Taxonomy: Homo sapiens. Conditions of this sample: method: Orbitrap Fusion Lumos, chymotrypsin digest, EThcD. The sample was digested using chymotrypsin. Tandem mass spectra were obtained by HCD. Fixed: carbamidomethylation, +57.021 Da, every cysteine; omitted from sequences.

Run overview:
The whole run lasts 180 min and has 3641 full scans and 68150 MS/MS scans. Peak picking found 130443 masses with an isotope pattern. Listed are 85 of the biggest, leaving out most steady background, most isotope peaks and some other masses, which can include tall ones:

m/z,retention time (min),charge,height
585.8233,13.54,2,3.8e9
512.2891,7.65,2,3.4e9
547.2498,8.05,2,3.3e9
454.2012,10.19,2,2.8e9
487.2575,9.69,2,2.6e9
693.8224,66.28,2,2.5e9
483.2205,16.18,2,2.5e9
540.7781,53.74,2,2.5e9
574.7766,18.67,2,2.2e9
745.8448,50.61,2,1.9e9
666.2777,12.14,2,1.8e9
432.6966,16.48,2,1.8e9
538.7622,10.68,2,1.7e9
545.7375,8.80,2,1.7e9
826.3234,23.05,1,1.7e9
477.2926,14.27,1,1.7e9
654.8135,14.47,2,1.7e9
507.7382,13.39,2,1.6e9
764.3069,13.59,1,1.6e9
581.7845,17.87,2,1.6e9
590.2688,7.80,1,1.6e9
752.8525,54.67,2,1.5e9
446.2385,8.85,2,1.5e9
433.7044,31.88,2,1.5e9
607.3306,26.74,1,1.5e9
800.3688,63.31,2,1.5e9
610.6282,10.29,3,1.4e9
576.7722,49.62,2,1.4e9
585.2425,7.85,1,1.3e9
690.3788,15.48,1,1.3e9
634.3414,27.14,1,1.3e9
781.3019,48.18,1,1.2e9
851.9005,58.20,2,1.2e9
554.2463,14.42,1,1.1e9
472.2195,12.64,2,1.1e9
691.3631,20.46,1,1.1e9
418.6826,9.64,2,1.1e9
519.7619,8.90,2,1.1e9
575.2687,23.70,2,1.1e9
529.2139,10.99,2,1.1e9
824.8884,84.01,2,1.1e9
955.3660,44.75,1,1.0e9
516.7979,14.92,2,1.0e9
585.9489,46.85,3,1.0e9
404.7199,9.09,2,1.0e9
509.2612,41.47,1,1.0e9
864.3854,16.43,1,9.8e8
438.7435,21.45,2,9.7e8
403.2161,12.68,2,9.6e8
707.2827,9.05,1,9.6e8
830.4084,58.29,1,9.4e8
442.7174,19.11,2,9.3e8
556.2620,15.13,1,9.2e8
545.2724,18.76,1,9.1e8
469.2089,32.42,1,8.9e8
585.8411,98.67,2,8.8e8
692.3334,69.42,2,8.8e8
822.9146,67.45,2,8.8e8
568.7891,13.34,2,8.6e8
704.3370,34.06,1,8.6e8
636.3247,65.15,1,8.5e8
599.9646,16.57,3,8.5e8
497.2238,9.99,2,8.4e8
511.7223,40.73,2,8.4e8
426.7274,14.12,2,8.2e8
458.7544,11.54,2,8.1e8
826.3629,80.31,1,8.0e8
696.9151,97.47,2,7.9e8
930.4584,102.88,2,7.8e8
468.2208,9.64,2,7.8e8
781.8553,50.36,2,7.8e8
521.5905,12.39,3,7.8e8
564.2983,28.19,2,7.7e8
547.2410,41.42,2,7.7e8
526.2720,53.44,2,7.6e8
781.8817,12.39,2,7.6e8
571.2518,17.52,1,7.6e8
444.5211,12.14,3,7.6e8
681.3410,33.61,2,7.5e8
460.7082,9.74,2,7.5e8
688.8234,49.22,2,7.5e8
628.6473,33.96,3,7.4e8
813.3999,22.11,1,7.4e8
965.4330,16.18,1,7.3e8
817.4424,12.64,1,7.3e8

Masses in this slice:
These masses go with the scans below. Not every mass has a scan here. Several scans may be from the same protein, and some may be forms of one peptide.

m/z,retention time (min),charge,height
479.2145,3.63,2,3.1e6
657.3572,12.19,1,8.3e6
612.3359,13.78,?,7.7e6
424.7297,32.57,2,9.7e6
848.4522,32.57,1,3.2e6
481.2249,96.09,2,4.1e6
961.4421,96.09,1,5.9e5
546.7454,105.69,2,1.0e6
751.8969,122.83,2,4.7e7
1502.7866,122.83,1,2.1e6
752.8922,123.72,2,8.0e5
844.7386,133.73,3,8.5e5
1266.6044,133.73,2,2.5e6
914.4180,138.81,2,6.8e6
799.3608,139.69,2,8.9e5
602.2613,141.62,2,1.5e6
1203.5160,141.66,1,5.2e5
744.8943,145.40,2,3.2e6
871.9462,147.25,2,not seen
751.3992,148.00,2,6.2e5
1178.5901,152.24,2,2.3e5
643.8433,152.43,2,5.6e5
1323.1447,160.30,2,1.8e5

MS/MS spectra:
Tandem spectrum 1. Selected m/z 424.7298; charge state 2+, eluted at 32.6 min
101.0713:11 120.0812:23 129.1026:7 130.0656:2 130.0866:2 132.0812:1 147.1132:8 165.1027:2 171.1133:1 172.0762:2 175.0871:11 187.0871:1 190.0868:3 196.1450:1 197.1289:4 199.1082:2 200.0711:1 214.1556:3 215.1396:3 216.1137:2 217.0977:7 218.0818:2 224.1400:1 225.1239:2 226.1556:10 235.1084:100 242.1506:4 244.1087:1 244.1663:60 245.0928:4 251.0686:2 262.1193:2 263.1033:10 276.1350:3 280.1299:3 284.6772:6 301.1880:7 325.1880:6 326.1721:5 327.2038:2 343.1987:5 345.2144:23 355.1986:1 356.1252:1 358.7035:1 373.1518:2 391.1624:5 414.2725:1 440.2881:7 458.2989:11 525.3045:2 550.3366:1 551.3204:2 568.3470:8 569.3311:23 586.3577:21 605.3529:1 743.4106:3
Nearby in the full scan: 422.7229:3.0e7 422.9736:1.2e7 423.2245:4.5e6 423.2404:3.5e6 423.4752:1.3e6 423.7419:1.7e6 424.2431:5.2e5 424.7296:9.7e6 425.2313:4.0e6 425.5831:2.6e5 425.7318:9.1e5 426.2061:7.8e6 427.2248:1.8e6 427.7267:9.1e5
Likeliest peptide: DFQITPK
Match probability: 99%
Not ruled out: none close
Protein: Cholesteryl ester transfer protein (CETP, P11597)
What each peak is:
101.0713 11 immonium Q
120.0812 23 immonium F
129.1026 7 y1-H2O
130.0656 2 ?
130.0866 2 y1-NH3
132.0812 1 ?
147.1132 8 y1
165.1027 2 ?
171.1133 1 internal TP-CO
172.0762 2 ?
175.0871 11 ?
187.0871 1 ?
190.0868 3 ?
196.1450 1 ?
197.1289 4 internal IT-H2O
199.1082 2 internal TP
200.0711 1 ?
214.1556 3 internal QI-CO
215.1396 3 internal IT
216.1137 2 ?
217.0977 7 ?
218.0818 2 ?
224.1400 1 ?
225.1239 2 ?
226.1556 10 y2-H2O
235.1084 100 a2
242.1506 4 internal QI
244.1087 1 ?
244.1663 60 y2
245.0928 4 b2-H2O
251.0686 2 ?
262.1193 2 ?
263.1033 10 b2
276.1350 3 internal FQ
280.1299 3 ?
284.6772 6 y5-H2O²⁺
301.1880 7 ?
325.1880 6 internal QIT-H2O
326.1721 5 ?
327.2038 2 y3-H2O
343.1987 5 internal QIT
345.2144 23 y3
355.1986 1 ?
356.1252 1 ?
358.7035 1 y6-NH3²⁺
373.1518 2 b3-H2O
391.1624 5 b3
414.2725 1 ?
440.2881 7 y4-H2O
458.2989 11 y4
525.3045 2 ?
550.3366 1 ?
551.3204 2 ?
568.3470 8 y5-H2O
569.3311 23 y5-NH3
586.3577 21 y5
605.3529 1 ?
743.4106 3 ?

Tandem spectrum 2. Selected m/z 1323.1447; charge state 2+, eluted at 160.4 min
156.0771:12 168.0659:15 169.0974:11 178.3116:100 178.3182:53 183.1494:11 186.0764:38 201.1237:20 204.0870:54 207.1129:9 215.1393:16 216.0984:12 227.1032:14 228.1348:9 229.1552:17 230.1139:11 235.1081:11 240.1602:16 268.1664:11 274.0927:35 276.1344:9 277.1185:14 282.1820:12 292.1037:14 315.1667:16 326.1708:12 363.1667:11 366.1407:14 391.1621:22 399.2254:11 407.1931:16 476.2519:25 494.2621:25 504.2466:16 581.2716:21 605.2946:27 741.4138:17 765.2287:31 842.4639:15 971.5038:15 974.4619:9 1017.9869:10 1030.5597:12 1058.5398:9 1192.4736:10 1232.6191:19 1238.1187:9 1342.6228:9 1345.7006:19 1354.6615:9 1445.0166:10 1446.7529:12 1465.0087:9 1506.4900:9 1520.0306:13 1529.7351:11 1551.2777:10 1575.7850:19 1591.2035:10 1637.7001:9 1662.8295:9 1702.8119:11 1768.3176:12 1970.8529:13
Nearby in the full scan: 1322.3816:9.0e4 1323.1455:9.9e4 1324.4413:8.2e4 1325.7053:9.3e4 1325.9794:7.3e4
Likeliest peptide: DFQITPKTVSN[Deamidated]LTESSSESVQSFL
Match probability: 90%
Not ruled out: none close
Protein: Cholesteryl ester transfer protein (CETP, P11597)
What each peak is:
156.0771 12 ?
168.0659 15 ?
169.0974 11 ?
178.3116 100 ?
178.3182 53 ?
183.1494 11 ?
186.0764 38 ?
201.1237 20 ?
204.0870 54 ?
207.1129 9 ?
215.1393 16 ?
216.0984 12 ?
227.1032 14 ?
228.1348 9 ?
229.1552 17 ?
230.1139 11 ?
235.1081 11 a2
240.1602 16 ?
268.1664 11 ?
274.0927 35 ?
276.1344 9 ?
277.1185 14 ?
282.1820 12 ?
292.1037 14 ?
315.1667 16 internal SVQ
326.1708 12 ?
363.1667 11 a3
366.1407 14 ?
391.1621 22 b3
399.2254 11 ?
407.1931 16 ?
476.2519 25 y4-H2O
494.2621 25 y4
504.2466 16 b4
581.2716 21 ?
605.2946 27 b5
741.4138 17 ?
765.2287 31 ?
842.4639 15 ?
971.5038 15 ?
974.4619 9 b18-H2O²⁺
1017.9869 10 b19-H2O²⁺
1030.5597 12 b9
1058.5398 9 ?
1192.4736 10 ?
1232.6191 19 b11
1238.1187 9 ?
1342.6228 9 ?
1345.7006 19 b12
1354.6615 9 ?
1445.0166 10 ?
1446.7529 12 b13
1465.0087 9 ?
1506.4900 9 ?
1520.0306 13 ?
1529.7351 11 ?
1551.2777 10 ?
1575.7850 19 b14
1591.2035 10 ?
1637.7001 9 ?
1662.8295 9 b15
1702.8119 11 ?
1768.3176 12 ?
1970.8529 13 ?

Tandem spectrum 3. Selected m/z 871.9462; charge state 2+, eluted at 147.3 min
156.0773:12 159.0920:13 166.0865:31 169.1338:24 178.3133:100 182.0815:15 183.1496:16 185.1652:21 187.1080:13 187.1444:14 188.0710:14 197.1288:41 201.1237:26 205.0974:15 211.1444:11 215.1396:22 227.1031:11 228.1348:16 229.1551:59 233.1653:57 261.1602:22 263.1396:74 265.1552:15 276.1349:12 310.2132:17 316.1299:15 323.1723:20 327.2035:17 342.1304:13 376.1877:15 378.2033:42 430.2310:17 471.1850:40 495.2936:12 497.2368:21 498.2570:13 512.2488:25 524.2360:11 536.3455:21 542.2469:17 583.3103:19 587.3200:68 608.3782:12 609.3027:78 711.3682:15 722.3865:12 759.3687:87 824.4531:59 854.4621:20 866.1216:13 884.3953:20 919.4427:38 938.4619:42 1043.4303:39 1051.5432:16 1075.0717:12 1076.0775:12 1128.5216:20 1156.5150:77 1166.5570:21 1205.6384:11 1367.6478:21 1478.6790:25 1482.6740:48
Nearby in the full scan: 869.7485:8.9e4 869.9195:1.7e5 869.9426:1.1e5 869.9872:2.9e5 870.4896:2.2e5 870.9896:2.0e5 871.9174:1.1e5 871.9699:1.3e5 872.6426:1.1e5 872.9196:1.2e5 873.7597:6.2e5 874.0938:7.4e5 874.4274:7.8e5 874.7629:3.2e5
Likeliest peptide: TDPLGVQIPEDLSPVY
Match probability: 90%
Not ruled out: none close
Protein: C-Jun-amino-terminal kinase-interacting protein 4 (SPAG9, O60271)
What each peak is:
156.0773 12 ?
159.0920 13 ?
166.0865 31 ?
169.1338 24 ?
178.3133 100 ?
182.0815 15 y1
183.1496 16 ?
185.1652 21 ?
187.1080 13 ?
187.1444 14 ?
188.0710 14 ?
197.1288 41 ?
201.1237 26 ?
205.0974 15 ?
211.1444 11 ?
215.1396 22 ?
227.1031 11 ?
228.1348 16 ?
229.1551 59 ?
233.1653 57 ?
261.1602 22 ?
263.1396 74 y2-H2O
265.1552 15 ?
276.1349 12 ?
310.2132 17 ?
316.1299 15 ?
323.1723 20 ?
327.2035 17 ?
342.1304 13 ?
376.1877 15 ?
378.2033 42 y3
430.2310 17 ?
471.1850 40 ?
495.2936 12 ?
497.2368 21 ?
498.2570 13 ?
512.2488 25 ?
524.2360 11 ?
536.3455 21 ?
542.2469 17 ?
583.3103 19 b6
587.3200 68 ?
608.3782 12 ?
609.3027 78 ?
711.3682 15 b7
722.3865 12 ?
759.3687 87 ?
824.4531 59 b8
854.4621 20 ?
866.1216 13 ?
884.3953 20 ?
919.4427 38 y8
938.4619 42 ?
1043.4303 39 ?
1051.5432 16 ?
1075.0717 12 ?
1076.0775 12 ?
1128.5216 20 ?
1156.5150 77 ?
1166.5570 21 ?
1205.6384 11 ?
1367.6478 21 ?
1478.6790 25 ?
1482.6740 48 ?

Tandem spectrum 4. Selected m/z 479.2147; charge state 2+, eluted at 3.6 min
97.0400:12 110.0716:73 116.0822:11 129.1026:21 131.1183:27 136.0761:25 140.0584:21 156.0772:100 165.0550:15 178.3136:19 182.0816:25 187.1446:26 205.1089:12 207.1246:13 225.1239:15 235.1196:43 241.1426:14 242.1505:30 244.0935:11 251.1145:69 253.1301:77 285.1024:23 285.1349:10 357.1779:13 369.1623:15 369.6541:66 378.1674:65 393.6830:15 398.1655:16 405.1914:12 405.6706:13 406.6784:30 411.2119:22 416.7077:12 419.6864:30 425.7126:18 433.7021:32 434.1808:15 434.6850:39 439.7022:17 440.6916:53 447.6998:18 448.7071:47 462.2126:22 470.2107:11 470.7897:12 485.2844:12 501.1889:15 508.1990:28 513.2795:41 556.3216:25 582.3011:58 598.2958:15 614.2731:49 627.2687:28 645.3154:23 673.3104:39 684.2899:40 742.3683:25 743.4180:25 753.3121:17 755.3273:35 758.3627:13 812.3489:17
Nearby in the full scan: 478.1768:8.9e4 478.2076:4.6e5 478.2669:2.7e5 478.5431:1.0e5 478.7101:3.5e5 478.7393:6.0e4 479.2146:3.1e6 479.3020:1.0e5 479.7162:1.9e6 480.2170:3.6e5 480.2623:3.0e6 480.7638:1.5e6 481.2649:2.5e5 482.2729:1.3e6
Likeliest peptide: no confident match

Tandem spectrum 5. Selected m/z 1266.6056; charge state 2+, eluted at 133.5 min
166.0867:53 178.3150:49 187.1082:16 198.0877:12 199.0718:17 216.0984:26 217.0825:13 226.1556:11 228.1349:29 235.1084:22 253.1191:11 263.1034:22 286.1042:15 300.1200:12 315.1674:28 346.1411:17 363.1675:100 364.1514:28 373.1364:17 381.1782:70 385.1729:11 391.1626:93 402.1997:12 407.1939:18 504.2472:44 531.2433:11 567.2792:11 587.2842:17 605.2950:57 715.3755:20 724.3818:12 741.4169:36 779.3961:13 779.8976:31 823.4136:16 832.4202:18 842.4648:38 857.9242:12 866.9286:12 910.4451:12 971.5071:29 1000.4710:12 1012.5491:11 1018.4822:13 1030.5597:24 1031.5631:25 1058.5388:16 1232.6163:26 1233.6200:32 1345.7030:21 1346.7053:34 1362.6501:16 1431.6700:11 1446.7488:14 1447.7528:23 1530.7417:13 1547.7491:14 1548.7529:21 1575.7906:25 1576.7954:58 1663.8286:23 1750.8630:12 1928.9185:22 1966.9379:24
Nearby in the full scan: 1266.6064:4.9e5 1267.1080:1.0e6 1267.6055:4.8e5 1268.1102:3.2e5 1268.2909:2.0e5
Compared with scan 2, this peptide measures about 113.08 Da lighter. The peaks in common include scan 2's b3, b4, b5, b9, b11, b12, b13 and b14. Shifted by that mass: scan 2's y4 to 381.1782 (y3 here).
Likeliest peptide: DFQITPKTVSN[Deamidated]LTESSSESVQSF
Match probability: 95%
Not ruled out: none close
Protein: Cholesteryl ester transfer protein (CETP, P11597)
What each peak is:
166.0867 53 y1
178.3150 49 ?
187.1082 16 internal VS
198.0877 12 internal QS-H2O
199.0718 17 internal ES-H2O
216.0984 26 internal QS
217.0825 13 internal ES
226.1556 11 internal PK
228.1349 29 internal VQ
235.1084 22 a2
253.1191 11 y2
263.1034 22 b2
286.1042 15 ?
300.1200 12 ?
315.1674 28 internal SVQ
346.1411 17 ?
363.1675 100 a3
364.1514 28 y3-NH3
373.1364 17 ?
381.1782 70 y3
385.1729 11 ?
391.1626 93 b3
402.1997 12 internal SVQS
407.1939 18 ?
504.2472 44 b4
531.2433 11 ?
567.2792 11 y5
587.2842 17 b5-H2O
605.2950 57 b5
715.3755 20 ?
724.3818 12 ?
741.4169 36 ?
779.3961 13 b14-H2O²⁺
779.8976 31 ?
823.4136 16 ?
832.4202 18 ?
842.4648 38 ?
857.9242 12 ?
866.9286 12 ?
910.4451 12 ?
971.5071 29 ?
1000.4710 12 ?
1012.5491 11 b9-H2O
1018.4822 13 b19-NH3²⁺
1030.5597 24 b9
1031.5631 25 b9 iso1
1058.5388 16 ?
1232.6163 26 b11
1233.6200 32 b11 iso1
1345.7030 21 b12
1346.7053 34 b12 iso1
1362.6501 16 ?
1431.6700 11 ?
1446.7488 14 b13
1447.7528 23 b13 iso1
1530.7417 13 ?
1547.7491 14 ?
1548.7529 21 ?
1575.7906 25 b14
1576.7954 58 ?
1663.8286 23 ?
1750.8630 12 ?
1928.9185 22 ?
1966.9379 24 ?

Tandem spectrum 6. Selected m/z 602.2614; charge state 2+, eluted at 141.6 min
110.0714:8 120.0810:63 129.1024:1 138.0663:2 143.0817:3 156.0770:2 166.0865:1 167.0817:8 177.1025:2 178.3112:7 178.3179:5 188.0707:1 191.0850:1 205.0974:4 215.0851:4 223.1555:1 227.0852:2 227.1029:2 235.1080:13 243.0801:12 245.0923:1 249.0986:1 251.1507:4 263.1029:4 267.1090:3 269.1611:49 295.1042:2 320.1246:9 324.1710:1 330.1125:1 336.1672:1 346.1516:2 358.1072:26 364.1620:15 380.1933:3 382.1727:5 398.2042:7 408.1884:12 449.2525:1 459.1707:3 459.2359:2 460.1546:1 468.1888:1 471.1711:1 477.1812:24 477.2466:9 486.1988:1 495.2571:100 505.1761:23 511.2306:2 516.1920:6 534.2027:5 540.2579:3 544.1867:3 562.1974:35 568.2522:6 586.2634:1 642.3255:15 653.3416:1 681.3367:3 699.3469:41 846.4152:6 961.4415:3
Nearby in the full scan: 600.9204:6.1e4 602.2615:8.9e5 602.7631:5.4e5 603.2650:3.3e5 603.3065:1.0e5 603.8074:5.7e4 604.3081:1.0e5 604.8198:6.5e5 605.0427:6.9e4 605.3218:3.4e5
Likeliest peptide: [Gln->pyro-Glu]-QMDFGFPEHL
Match probability: 99%
Not ruled out: none close
Protein: Cholesteryl ester transfer protein (CETP, P11597)
What each peak is:
110.0714 8 immonium H
120.0810 63 immonium F
129.1024 1 ?
138.0663 2 ?
143.0817 3 ?
156.0770 2 ?
166.0865 1 ?
167.0817 8 ?
177.1025 2 internal FG-CO
178.3112 7 ?
178.3179 5 ?
188.0707 1 ?
191.0850 1 ?
205.0974 4 internal FG
215.0851 4 a2
223.1555 1 ?
227.0852 2 ?
227.1029 2 internal PE
235.1080 13 internal DF-CO
243.0801 12 b2
245.0923 1 ?
249.0986 1 internal EH-H2O
251.1507 4 y2-H2O
263.1029 4 internal DF
267.1090 3 internal EH
269.1611 49 y2
295.1042 2 ?
320.1246 9 internal DFG
324.1710 1 ?
330.1125 1 a3
336.1672 1 ?
346.1516 2 internal PEH-H2O
358.1072 26 b3
364.1620 15 internal PEH
380.1933 3 y3-H2O
382.1727 5 ?
398.2042 7 y3
408.1884 12 ?
449.2525 1 ?
459.1707 3 ?
459.2359 2 ?
460.1546 1 ?
468.1888 1 ?
471.1711 1 ?
477.1812 24 a4
477.2466 9 y4-H2O
486.1988 1 ?
495.2571 100 y4
505.1761 23 b4
511.2306 2 internal FPEH
516.1920 6 ?
534.2027 5 a5
540.2579 3 ?
544.1867 3 b5-H2O
562.1974 35 b5
568.2522 6 ?
586.2634 1 ?
642.3255 15 y5
653.3416 1 ?
681.3367 3 y6-H2O
699.3469 41 y6
846.4152 6 y7
961.4415 3 y8

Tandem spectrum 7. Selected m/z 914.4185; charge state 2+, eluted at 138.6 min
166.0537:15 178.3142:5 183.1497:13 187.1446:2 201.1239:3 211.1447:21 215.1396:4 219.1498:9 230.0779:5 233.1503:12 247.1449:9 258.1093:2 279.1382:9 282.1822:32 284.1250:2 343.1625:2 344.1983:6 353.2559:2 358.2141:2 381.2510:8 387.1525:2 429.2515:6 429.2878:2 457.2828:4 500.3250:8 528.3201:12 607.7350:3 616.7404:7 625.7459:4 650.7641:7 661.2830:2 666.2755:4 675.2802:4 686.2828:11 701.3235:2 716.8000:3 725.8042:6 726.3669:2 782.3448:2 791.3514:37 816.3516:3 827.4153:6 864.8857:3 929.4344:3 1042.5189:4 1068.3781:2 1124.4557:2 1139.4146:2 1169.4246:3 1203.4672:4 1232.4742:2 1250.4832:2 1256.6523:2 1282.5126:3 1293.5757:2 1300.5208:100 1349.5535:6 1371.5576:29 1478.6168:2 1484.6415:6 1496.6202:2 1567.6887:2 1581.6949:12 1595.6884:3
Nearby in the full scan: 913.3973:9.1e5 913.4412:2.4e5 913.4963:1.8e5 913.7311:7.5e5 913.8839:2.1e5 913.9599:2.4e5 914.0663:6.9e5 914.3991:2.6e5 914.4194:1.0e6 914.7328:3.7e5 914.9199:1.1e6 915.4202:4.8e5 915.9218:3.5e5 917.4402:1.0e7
Likeliest peptide: no confident match

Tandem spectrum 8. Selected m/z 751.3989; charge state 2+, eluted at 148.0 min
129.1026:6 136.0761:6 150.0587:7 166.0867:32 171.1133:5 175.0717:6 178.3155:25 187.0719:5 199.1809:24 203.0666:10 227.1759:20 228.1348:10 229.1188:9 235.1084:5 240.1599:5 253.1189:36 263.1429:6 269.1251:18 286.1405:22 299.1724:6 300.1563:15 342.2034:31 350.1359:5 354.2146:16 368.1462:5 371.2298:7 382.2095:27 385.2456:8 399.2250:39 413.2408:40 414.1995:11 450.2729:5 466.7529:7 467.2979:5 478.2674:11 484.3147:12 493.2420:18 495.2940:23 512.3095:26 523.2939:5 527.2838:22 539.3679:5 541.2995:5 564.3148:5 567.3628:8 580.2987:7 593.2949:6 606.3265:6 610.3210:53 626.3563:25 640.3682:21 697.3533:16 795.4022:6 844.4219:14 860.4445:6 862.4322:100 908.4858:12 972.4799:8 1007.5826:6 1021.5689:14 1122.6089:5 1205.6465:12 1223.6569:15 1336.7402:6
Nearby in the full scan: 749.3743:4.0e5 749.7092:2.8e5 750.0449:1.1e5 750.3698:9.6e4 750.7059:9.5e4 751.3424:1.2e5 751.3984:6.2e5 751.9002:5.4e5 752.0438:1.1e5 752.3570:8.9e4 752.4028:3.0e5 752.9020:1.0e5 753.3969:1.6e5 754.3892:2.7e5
Likeliest peptide: IIDAVQPGNILDSF
Match probability: 99%
Not ruled out: none close
Protein: C-Jun-amino-terminal kinase-interacting protein 4 (SPAG9, O60271)
What each peak is:
129.1026 6 ?
136.0761 6 ?
150.0587 7 ?
166.0867 32 y1
171.1133 5 internal AV
175.0717 6 internal DS-CO
178.3155 25 ?
187.0719 5 internal DA
199.1809 24 a2
203.0666 10 internal DS
227.1759 20 b2
228.1348 10 internal VQ
229.1188 9 internal ID
235.1084 5 y2-H2O
240.1599 5 ?
253.1189 36 y2
263.1429 6 ?
269.1251 18 internal PGN
286.1405 22 internal DAV
299.1724 6 internal AVQ
300.1563 15 internal IDA
342.2034 31 b3
350.1359 5 y3-H2O
354.2146 16 ?
368.1462 5 y3
371.2298 7 ?
382.2095 27 internal VQPG
385.2456 8 a4
399.2250 39 internal IDAV
413.2408 40 b4
414.1995 11 internal DAVQ
450.2729 5 ?
466.7529 7 ?
467.2979 5 ?
478.2674 11 ?
484.3147 12 a5
493.2420 18 ?
495.2940 23 internal PGNIL
512.3095 26 b5
523.2939 5 ?
527.2838 22 ?
539.3679 5 ?
541.2995 5 ?
564.3148 5 ?
567.3628 8 ?
580.2987 7 ?
593.2949 6 ?
606.3265 6 ?
610.3210 53 internal PGNILD
626.3563 25 ?
640.3682 21 b6
697.3533 16 ?
795.4022 6 ?
844.4219 14 y8-H2O
860.4445 6 ?
862.4322 100 y8
908.4858 12 b9
972.4799 8 y9-H2O
1007.5826 6 ?
1021.5689 14 b10
1122.6089 5 ?
1205.6465 12 ?
1223.6569 15 ?
1336.7402 6 ?

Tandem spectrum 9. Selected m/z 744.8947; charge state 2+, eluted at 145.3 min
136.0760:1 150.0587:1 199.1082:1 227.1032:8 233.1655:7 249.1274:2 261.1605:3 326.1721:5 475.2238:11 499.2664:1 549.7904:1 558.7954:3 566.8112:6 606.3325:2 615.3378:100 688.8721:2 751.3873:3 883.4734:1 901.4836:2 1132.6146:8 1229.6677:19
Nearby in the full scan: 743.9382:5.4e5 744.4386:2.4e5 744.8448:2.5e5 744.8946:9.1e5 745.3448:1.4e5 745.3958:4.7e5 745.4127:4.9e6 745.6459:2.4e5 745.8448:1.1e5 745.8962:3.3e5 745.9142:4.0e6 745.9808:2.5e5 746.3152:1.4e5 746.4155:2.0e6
Likeliest peptide: LQSMITAVGIPEVM
Match probability: 90%
Not ruled out: none close
Protein: Cholesteryl ester transfer protein (CETP, P11597)
What each peak is:
136.0760 1 ?
150.0587 1 y1
199.1082 1 ?
227.1032 8 ?
233.1655 7 ?
249.1274 2 y2
261.1605 3 ?
326.1721 5 ?
475.2238 11 y4
499.2664 1 ?
549.7904 1 ?
558.7954 3 ?
566.8112 6 ?
606.3325 2 ?
615.3378 100 ?
688.8721 2 ?
751.3873 3 ?
883.4734 1 b9-H2O
901.4836 2 b9
1132.6146 8 ?
1229.6677 19 ?

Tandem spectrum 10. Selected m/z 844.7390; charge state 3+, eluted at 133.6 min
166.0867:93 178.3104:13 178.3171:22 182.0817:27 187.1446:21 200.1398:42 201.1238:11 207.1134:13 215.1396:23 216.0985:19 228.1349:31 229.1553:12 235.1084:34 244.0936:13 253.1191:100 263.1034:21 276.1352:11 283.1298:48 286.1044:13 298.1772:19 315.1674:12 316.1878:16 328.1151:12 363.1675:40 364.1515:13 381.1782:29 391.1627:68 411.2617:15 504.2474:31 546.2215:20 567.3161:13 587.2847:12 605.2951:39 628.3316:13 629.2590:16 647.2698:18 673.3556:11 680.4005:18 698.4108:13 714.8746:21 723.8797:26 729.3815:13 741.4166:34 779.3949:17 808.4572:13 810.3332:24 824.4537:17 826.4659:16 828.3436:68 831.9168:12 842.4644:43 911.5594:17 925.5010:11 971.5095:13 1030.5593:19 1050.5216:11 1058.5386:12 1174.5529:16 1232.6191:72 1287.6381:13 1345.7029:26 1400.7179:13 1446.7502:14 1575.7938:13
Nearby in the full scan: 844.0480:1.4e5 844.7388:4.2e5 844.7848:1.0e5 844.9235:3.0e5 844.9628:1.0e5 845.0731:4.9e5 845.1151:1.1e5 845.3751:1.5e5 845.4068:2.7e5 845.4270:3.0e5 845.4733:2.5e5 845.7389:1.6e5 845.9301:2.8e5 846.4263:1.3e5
Same neutral mass as scan 5, at another charge and at about the same time. Shared peaks include that scan's b9, b11, b12, b13, b14, y1, y2 and y3.
Likeliest peptide: DFQITPKTVSN[Deamidated]LTESSSESVQSF
Match probability: 98%
Not ruled out: none close
Protein: Cholesteryl ester transfer protein (CETP, P11597)
What each peak is:
166.0867 93 y1
178.3104 13 ?
178.3171 22 ?
182.0817 27 ?
187.1446 21 internal IT-CO
200.1398 42 internal VQ-CO
201.1238 11 internal TV
207.1134 13 ?
215.1396 23 internal IT
216.0985 19 internal QS
228.1349 31 internal VQ
229.1553 12 ?
235.1084 34 a2
244.0936 13 ?
253.1191 100 y2
263.1034 21 b2
276.1352 11 internal FQ
283.1298 48 ?
286.1044 13 ?
298.1772 19 ?
315.1674 12 internal SVQ
316.1878 16 ?
328.1151 12 ?
363.1675 40 a3
364.1515 13 y3-NH3
381.1782 29 y3
391.1627 68 b3
411.2617 15 ?
504.2474 31 b4
546.2215 20 ?
567.3161 13 ?
587.2847 12 b5-H2O
605.2951 39 b5
628.3316 13 internal PKTVSN[Deamidated]
629.2590 16 ?
647.2698 18 ?
673.3556 11 b12²⁺
680.4005 18 ?
698.4108 13 ?
714.8746 21 b13-H2O²⁺
723.8797 26 b13²⁺
729.3815 13 ?
741.4166 34 ?
779.3949 17 b14-H2O²⁺
808.4572 13 ?
810.3332 24 ?
824.4537 17 ?
826.4659 16 ?
828.3436 68 ?
831.9168 12 b15²⁺
842.4644 43 ?
911.5594 17 ?
925.5010 11 ?
971.5095 13 ?
1030.5593 19 b9
1050.5216 11 ?
1058.5386 12 ?
1174.5529 16 ?
1232.6191 72 b11
1287.6381 13 ?
1345.7029 26 b12
1400.7179 13 ?
1446.7502 14 b13
1575.7938 13 b14

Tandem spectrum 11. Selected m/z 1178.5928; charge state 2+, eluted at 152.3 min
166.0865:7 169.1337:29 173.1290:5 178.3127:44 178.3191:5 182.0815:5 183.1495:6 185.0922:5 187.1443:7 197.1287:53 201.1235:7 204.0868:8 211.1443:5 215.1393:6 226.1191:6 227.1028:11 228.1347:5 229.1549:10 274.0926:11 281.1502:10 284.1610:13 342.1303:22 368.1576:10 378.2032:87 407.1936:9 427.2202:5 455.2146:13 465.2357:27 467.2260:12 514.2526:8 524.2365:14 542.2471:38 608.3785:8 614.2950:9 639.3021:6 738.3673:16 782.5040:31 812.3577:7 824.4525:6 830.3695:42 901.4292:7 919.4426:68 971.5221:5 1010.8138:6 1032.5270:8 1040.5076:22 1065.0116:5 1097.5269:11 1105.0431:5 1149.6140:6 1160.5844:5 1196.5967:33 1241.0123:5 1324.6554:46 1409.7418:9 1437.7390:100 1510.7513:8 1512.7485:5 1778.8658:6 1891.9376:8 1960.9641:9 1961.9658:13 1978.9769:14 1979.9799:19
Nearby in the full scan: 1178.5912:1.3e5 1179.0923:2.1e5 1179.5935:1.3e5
Compared with scan 3, this peptide measures about 613.29 Da heavier. Shared peaks include that scan's y1, y3 and y8. Shifted by that mass: scan 3's b6 to 1196.5967 (b11 here), b7 to 1324.6554 (b12 here), b8 to 1437.7390 (b13 here).
Likeliest peptide: TEHVFTDPLGVQIPEDLSPVY
Match probability: 99%
Not ruled out: none close
Protein: C-Jun-amino-terminal kinase-interacting protein 4 (SPAG9, O60271)
What each peak is:
166.0865 7 ?
169.1337 29 internal PV-CO
173.1290 5 internal LS-CO
178.3127 44 ?
178.3191 5 ?
182.0815 5 y1
183.1495 6 internal PL-CO
185.0922 5 internal SP
187.1443 7 ?
197.1287 53 internal PV
201.1235 7 internal LS
204.0868 8 ?
211.1443 5 internal PL
215.1393 6 ?
226.1191 6 ?
227.1028 11 internal PE
228.1347 5 internal VQ
229.1549 10 ?
274.0926 11 ?
281.1502 10 y2
284.1610 13 internal SPV
342.1303 22 internal PED
368.1576 10 b3
378.2032 87 y3
407.1936 9 ?
427.2202 5 internal TDPL
455.2146 13 internal IPED
465.2357 27 y4
467.2260 12 b4
514.2526 8 ?
524.2365 14 ?
542.2471 38 internal PEDLS
608.3785 8 internal PLGVQI
614.2950 9 b5
639.3021 6 internal PEDLSP
738.3673 16 ?
782.5040 31 ?
812.3577 7 b7-H2O
824.4525 6 ?
830.3695 42 b7
901.4292 7 y8-H2O
919.4426 68 y8
971.5221 5 ?
1010.8138 6 ?
1032.5270 8 y9
1040.5076 22 b9
1065.0116 5 ?
1097.5269 11 b10
1105.0431 5 ?
1149.6140 6 ?
1160.5844 5 y10
1196.5967 33 b11
1241.0123 5 ?
1324.6554 46 b12
1409.7418 9 a13
1437.7390 100 b13
1510.7513 8 ?
1512.7485 5 ?
1778.8658 6 b16
1891.9376 8 b17
1960.9641 9 b18-H2O
1961.9658 13 b18-NH3
1978.9769 14 b18
1979.9799 19 b18 iso1

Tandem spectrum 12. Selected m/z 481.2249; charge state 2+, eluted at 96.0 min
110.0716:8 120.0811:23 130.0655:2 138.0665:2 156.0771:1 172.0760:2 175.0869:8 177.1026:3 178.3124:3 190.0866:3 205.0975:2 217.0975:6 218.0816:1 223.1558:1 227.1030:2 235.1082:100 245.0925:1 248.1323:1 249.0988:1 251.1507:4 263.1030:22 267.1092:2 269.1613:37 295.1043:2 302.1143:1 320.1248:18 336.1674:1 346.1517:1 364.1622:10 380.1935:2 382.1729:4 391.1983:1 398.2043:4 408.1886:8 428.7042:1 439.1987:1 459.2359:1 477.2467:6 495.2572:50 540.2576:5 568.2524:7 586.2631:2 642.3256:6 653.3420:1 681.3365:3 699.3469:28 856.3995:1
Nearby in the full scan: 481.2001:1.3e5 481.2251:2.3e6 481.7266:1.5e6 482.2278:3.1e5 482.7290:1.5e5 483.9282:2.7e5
Compared with scan 6, this peptide measures about 242.07 Da lighter. The peaks in common include that scan's y2, y3, y4, y5 and y6. Shifted by that mass: scan 6's b4 to 263.1030 (b2 here), b5 to 320.1248 (b3 here).
Likeliest peptide: DFGFPEHL
Match probability: 99%
Not ruled out: none close
Protein: Cholesteryl ester transfer protein (CETP, P11597)
What each peak is:
110.0716 8 immonium H
120.0811 23 immonium F
130.0655 2 ?
138.0665 2 ?
156.0771 1 ?
172.0760 2 ?
175.0869 8 ?
177.1026 3 internal FG-CO
178.3124 3 ?
190.0866 3 ?
205.0975 2 internal FG
217.0975 6 ?
218.0816 1 ?
223.1558 1 ?
227.1030 2 internal PE
235.1082 100 a2
245.0925 1 b2-H2O
248.1323 1 y4²⁺
249.0988 1 internal EH-H2O
251.1507 4 y2-H2O
263.1030 22 b2
267.1092 2 internal EH
269.1613 37 y2
295.1043 2 ?
302.1143 1 b3-H2O
320.1248 18 b3
336.1674 1 ?
346.1517 1 internal PEH-H2O
364.1622 10 internal PEH
380.1935 2 y3-H2O
382.1729 4 ?
391.1983 1 ?
398.2043 4 y3
408.1886 8 ?
428.7042 1 ?
439.1987 1 ?
459.2359 1 ?
477.2467 6 y4-H2O
495.2572 50 y4
540.2576 5 ?
568.2524 7 ?
586.2631 2 ?
642.3256 6 y5
653.3420 1 ?
681.3365 3 y6-H2O
699.3469 28 y6
856.3995 1 ?

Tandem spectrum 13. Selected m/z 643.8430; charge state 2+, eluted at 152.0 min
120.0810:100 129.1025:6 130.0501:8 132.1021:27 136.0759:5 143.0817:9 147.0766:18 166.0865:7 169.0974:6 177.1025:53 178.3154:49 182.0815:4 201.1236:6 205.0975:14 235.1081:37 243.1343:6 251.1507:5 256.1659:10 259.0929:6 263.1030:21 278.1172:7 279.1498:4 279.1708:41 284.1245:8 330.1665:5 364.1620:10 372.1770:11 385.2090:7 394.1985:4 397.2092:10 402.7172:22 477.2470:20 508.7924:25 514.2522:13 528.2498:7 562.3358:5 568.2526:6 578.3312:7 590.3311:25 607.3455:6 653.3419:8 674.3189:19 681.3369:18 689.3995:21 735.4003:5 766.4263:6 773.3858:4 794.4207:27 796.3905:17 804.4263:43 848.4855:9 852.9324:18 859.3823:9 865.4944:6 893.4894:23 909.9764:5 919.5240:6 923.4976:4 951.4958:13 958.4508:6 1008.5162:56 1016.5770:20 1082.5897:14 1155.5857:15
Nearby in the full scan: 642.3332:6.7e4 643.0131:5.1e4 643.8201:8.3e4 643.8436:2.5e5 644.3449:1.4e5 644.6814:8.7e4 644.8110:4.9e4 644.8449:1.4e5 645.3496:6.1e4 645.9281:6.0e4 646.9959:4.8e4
Likeliest peptide: GFPEHLLVDFL
Match probability: 98%
Not ruled out: none close
Protein: Cholesteryl ester transfer protein (CETP, P11597)
What each peak is:
120.0810 100 immonium F
129.1025 6 ?
130.0501 8 ?
132.1021 27 y1
136.0759 5 ?
143.0817 9 ?
147.0766 18 ?
166.0865 7 ?
169.0974 6 ?
177.1025 53 a2
178.3154 49 ?
182.0815 4 ?
201.1236 6 ?
205.0975 14 b2
235.1081 37 ?
243.1343 6 ?
251.1507 5 ?
256.1659 10 ?
259.0929 6 ?
263.1030 21 ?
278.1172 7 ?
279.1498 4 ?
279.1708 41 y2
284.1245 8 ?
330.1665 5 ?
364.1620 10 internal PEH
372.1770 11 ?
385.2090 7 ?
394.1985 4 y3
397.2092 10 ?
402.7172 22 ?
477.2470 20 internal PEHL
508.7924 25 ?
514.2522 13 ?
528.2498 7 ?
562.3358 5 ?
568.2526 6 b5
578.3312 7 ?
590.3311 25 internal PEHLL
607.3455 6 ?
653.3419 8 a6
674.3189 19 ?
681.3369 18 b6
689.3995 21 internal PEHLLV
735.4003 5 ?
766.4263 6 a7
773.3858 4 ?
794.4207 27 b7
796.3905 17 ?
804.4263 43 ?
848.4855 9 ?
852.9324 18 ?
859.3823 9 ?
865.4944 6 a8
893.4894 23 b8
909.9764 5 ?
919.5240 6 ?
923.4976 4 ?
951.4958 13 ?
958.4508 6 ?
1008.5162 56 b9
1016.5770 20 ?
1082.5897 14 y9
1155.5857 15 b10

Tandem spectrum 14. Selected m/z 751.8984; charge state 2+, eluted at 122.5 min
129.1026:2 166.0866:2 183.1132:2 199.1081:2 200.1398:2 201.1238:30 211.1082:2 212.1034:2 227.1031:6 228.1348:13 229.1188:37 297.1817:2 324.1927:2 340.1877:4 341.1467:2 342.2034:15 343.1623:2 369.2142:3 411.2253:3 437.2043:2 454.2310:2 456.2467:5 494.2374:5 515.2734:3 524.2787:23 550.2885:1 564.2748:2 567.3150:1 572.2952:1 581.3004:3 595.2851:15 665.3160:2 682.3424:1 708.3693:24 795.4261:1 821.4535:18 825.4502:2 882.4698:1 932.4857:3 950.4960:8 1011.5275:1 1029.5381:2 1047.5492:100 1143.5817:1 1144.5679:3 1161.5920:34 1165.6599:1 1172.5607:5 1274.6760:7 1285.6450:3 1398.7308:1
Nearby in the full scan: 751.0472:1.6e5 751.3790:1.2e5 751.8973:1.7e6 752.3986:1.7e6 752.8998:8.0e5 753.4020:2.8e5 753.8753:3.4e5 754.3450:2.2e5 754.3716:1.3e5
Likeliest peptide: DIINPEIITRDGF
Match probability: 99%
Not ruled out: none close
Protein: Cholesteryl ester transfer protein (CETP, P11597)
What each peak is:
129.1026 2 ?
166.0866 2 y1
183.1132 2 ?
199.1081 2 internal PE-CO
200.1398 2 internal IN-CO
201.1238 30 a2
211.1082 2 b2-H2O
212.1034 2 internal NP
227.1031 6 internal PE
228.1348 13 internal IN
229.1188 37 b2
297.1817 2 ?
324.1927 2 b3-H2O
340.1877 4 internal PEI
341.1467 2 internal NPE
342.2034 15 b3
343.1623 2 ?
369.2142 3 ?
411.2253 3 ?
437.2043 2 ?
454.2310 2 internal INPE
456.2467 5 b4
494.2374 5 y4
515.2734 3 y9-H2O²⁺
524.2787 23 y9²⁺
550.2885 1 ?
564.2748 2 ?
567.3150 1 ?
572.2952 1 y10-H2O²⁺
581.3004 3 y10²⁺
595.2851 15 y5
665.3160 2 b6-NH3
682.3424 1 b6
708.3693 24 y6
795.4261 1 b7
821.4535 18 y7
825.4502 2 ?
882.4698 1 ?
932.4857 3 y8-H2O
950.4960 8 y8
1011.5275 1 ?
1029.5381 2 y9-H2O
1047.5492 100 y9
1143.5817 1 y10-H2O
1144.5679 3 y10-NH3
1161.5920 34 y10
1165.6599 1 b10
1172.5607 5 ?
1274.6760 7 y11
1285.6450 3 ?
1398.7308 1 ?

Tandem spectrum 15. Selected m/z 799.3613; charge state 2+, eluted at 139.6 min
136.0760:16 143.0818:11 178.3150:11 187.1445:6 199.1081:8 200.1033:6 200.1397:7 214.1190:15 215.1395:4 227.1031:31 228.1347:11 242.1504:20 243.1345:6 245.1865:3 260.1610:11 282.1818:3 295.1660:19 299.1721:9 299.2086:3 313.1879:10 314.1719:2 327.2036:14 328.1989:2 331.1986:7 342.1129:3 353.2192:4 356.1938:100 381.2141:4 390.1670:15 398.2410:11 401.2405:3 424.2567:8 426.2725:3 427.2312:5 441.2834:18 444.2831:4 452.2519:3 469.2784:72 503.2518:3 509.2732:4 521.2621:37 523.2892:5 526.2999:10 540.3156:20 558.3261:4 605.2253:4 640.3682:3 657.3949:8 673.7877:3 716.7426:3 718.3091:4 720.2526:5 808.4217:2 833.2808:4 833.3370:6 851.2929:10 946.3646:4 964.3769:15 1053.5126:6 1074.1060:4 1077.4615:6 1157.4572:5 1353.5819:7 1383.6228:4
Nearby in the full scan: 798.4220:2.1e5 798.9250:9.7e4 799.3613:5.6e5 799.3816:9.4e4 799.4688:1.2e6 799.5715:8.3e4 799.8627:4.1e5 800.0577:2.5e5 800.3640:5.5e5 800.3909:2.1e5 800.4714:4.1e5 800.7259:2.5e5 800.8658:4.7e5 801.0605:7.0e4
Likeliest peptide: IMDSCDELIPEYL
Match probability: 90%
Not ruled out: none close
Protein: Heat shock protein HSP 90-beta (HSP90AB1, P08238) (or a close relative)
What each peak is:
136.0760 16 immonium Y
143.0818 11 ?
178.3150 11 ?
187.1445 6 ?
199.1081 8 ?
200.1033 6 ?
200.1397 7 ?
214.1190 15 ?
215.1395 4 ?
227.1031 31 ?
228.1347 11 ?
242.1504 20 ?
243.1345 6 ?
245.1865 3 ?
260.1610 11 ?
282.1818 3 ?
295.1660 19 y2
299.1721 9 ?
299.2086 3 ?
313.1879 10 ?
314.1719 2 ?
327.2036 14 ?
328.1989 2 ?
331.1986 7 ?
342.1129 3 ?
353.2192 4 ?
356.1938 100 ?
381.2141 4 ?
390.1670 15 ?
398.2410 11 ?
401.2405 3 ?
424.2567 8 ?
426.2725 3 ?
427.2312 5 ?
441.2834 18 ?
444.2831 4 ?
452.2519 3 ?
469.2784 72 ?
503.2518 3 y4-H2O
509.2732 4 ?
521.2621 37 y4
523.2892 5 ?
526.2999 10 ?
540.3156 20 ?
558.3261 4 ?
605.2253 4 ?
640.3682 3 ?
657.3949 8 ?
673.7877 3 ?
716.7426 3 ?
718.3091 4 ?
720.2526 5 ?
808.4217 2 ?
833.2808 4 b7-H2O
833.3370 6 ?
851.2929 10 b7
946.3646 4 b8-H2O
964.3769 15 b8
1053.5126 6 ?
1074.1060 4 ?
1077.4615 6 b9
1157.4572 5 ?
1353.5819 7 y11
1383.6228 4 ?

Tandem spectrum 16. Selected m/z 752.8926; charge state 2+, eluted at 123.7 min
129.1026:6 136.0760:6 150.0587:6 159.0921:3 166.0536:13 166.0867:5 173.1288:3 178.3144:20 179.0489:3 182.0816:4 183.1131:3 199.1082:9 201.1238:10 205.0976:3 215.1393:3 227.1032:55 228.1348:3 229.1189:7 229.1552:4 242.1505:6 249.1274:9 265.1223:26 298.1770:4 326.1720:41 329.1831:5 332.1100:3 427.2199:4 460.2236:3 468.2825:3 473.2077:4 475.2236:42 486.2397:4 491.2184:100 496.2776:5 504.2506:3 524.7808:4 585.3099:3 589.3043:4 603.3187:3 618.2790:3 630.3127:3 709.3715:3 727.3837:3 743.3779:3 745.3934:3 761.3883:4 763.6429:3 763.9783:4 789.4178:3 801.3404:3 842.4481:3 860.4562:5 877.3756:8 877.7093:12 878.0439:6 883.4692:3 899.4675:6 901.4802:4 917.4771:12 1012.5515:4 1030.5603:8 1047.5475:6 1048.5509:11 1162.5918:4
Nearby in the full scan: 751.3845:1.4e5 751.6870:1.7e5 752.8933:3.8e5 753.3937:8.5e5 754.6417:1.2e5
Relative to scan 9, this peptide measures about 16.00 Da heavier. The peaks in common include scan 9's y1, y2 and y4. Moved by the same mass: that scan's b9 to 917.4771.
Likeliest peptide: LQSM[Oxidation]ITAVGIPEVM
Match probability: 99%
Not ruled out: none close
Protein: Cholesteryl ester transfer protein (CETP, P11597)
What each peak is:
129.1026 6 ?
136.0760 6 ?
150.0587 6 y1
159.0921 3 ?
166.0536 13 ?
166.0867 5 ?
173.1288 3 ?
178.3144 20 ?
179.0489 3 ?
182.0816 4 ?
183.1131 3 ?
199.1082 9 ?
201.1238 10 ?
205.0976 3 ?
215.1393 3 ?
227.1032 55 ?
228.1348 3 internal AVG
229.1189 7 ?
229.1552 4 ?
242.1505 6 b2
249.1274 9 y2
265.1223 26 ?
298.1770 4 ?
326.1720 41 internal PEV
329.1831 5 b3
332.1100 3 ?
427.2199 4 ?
460.2236 3 ?
468.2825 3 ?
473.2077 4 ?
475.2236 42 y4
486.2397 4 ?
491.2184 100 ?
496.2776 5 ?
504.2506 3 ?
524.7808 4 ?
585.3099 3 ?
589.3043 4 b5
603.3187 3 ?
618.2790 3 ?
630.3127 3 ?
709.3715 3 ?
727.3837 3 ?
743.3779 3 b7-H2O
745.3934 3 ?
761.3883 4 b7
763.6429 3 ?
763.9783 4 ?
789.4178 3 ?
801.3404 3 ?
842.4481 3 b8-H2O
860.4562 5 b8
877.3756 8 ?
877.7093 12 ?
878.0439 6 ?
883.4692 3 ?
899.4675 6 b9-H2O
901.4802 4 ?
917.4771 12 b9
1012.5515 4 b10-H2O
1030.5603 8 b10
1047.5475 6 ?
1048.5509 11 ?
1162.5918 4 ?

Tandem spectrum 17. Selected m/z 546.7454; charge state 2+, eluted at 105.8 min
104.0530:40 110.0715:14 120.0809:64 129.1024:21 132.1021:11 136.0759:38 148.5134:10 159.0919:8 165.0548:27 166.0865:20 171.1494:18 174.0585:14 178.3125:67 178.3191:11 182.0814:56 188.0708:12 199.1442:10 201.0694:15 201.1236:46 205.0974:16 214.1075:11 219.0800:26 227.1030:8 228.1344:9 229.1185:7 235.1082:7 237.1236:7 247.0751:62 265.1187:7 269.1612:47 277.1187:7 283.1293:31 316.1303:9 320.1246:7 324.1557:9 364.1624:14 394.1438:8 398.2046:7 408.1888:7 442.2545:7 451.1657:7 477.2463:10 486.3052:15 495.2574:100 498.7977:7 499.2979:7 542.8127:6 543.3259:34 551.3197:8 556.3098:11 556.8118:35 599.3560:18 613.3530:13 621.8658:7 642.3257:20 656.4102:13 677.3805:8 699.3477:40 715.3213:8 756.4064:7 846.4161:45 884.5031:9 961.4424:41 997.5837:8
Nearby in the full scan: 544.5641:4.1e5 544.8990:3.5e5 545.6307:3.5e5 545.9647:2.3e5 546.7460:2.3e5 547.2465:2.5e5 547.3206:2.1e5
Relative to scan 12, this peptide measures about 131.04 Da heavier. The peaks in common include scan 12's y2, y3, y4, y5 and y6. Moved by the same mass: scan 12's b2 to 394.1438 (b3 here), b3 to 451.1657 (b4 here).
Likeliest peptide: MDFGFPEHL
Match probability: 99%
Not ruled out: none close
Protein: Cholesteryl ester transfer protein (CETP, P11597)
What each peak is:
104.0530 40 immonium M
110.0715 14 immonium H
120.0809 64 immonium F
129.1024 21 ?
132.1021 11 y1
136.0759 38 ?
148.5134 10 ?
159.0919 8 ?
165.0548 27 ?
166.0865 20 ?
171.1494 18 ?
174.0585 14 ?
178.3125 67 ?
178.3191 11 ?
182.0814 56 ?
188.0708 12 ?
199.1442 10 ?
201.0694 15 ?
201.1236 46 ?
205.0974 16 internal FG
214.1075 11 ?
219.0800 26 a2
227.1030 8 internal PE
228.1344 9 ?
229.1185 7 ?
235.1082 7 ?
237.1236 7 ?
247.0751 62 b2
265.1187 7 ?
269.1612 47 y2
277.1187 7 ?
283.1293 31 ?
316.1303 9 ?
320.1246 7 internal DFG
324.1557 9 ?
364.1624 14 internal PEH
394.1438 8 b3
398.2046 7 y3
408.1888 7 ?
442.2545 7 ?
451.1657 7 b4
477.2463 10 y4-H2O
486.3052 15 ?
495.2574 100 y4
498.7977 7 ?
499.2979 7 ?
542.8127 6 ?
543.3259 34 ?
551.3197 8 ?
556.3098 11 ?
556.8118 35 ?
599.3560 18 ?
613.3530 13 ?
621.8658 7 ?
642.3257 20 y5
656.4102 13 ?
677.3805 8 ?
699.3477 40 y6
715.3213 8 ?
756.4064 7 ?
846.4161 45 y7
884.5031 9 ?
961.4424 41 y8
997.5837 8 ?

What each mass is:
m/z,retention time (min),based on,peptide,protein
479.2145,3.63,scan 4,unlabelled,-
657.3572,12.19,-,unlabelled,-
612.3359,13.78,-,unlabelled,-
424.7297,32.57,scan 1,DFQITPK,CETP
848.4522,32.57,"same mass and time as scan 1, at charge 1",DFQITPK,CETP
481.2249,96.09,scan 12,DFGFPEHL,CETP
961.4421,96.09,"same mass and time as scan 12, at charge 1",DFGFPEHL,CETP
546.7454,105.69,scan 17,MDFGFPEHL,CETP
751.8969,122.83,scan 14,DIINPEIITRDGF,CETP
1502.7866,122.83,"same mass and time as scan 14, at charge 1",DIINPEIITRDGF,CETP
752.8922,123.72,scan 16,LQSM[Oxidation]ITAVGIPEVM,CETP
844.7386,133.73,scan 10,DFQITPKTVSN[Deamidated]LTESSSESVQSF,CETP
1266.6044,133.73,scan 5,DFQITPKTVSN[Deamidated]LTESSSESVQSF,CETP
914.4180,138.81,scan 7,unlabelled,-
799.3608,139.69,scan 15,IMDSCDELIPEYL,HSP90AB1 (or a close relative)
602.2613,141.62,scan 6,[Gln->pyro-Glu]-QMDFGFPEHL,CETP
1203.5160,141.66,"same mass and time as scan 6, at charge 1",[Gln->pyro-Glu]-QMDFGFPEHL,CETP
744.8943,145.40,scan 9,LQSMITAVGIPEVM,CETP
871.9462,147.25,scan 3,TDPLGVQIPEDLSPVY,SPAG9
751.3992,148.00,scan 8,IIDAVQPGNILDSF,SPAG9
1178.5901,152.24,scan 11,TEHVFTDPLGVQIPEDLSPVY,SPAG9
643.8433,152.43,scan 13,GFPEHLLVDFL,CETP
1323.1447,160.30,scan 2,DFQITPKTVSN[Deamidated]LTESSSESVQSFL,CETP

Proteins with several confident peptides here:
- Scans 1, 2, 5, 6, 9, 10, 12, 13, 14, 16 and 17: 9 peptides of Cholesteryl ester transfer protein (CETP, P11597). These scans cover residues 403-439, 459-471 and 475-489 of its 493 residues.
- Scans 3, 8 and 11: 3 peptides of C-Jun-amino-terminal kinase-interacting protein 4 (SPAG9, O60271). These scans cover residues 772-785 and 915-935 of its 1321 residues.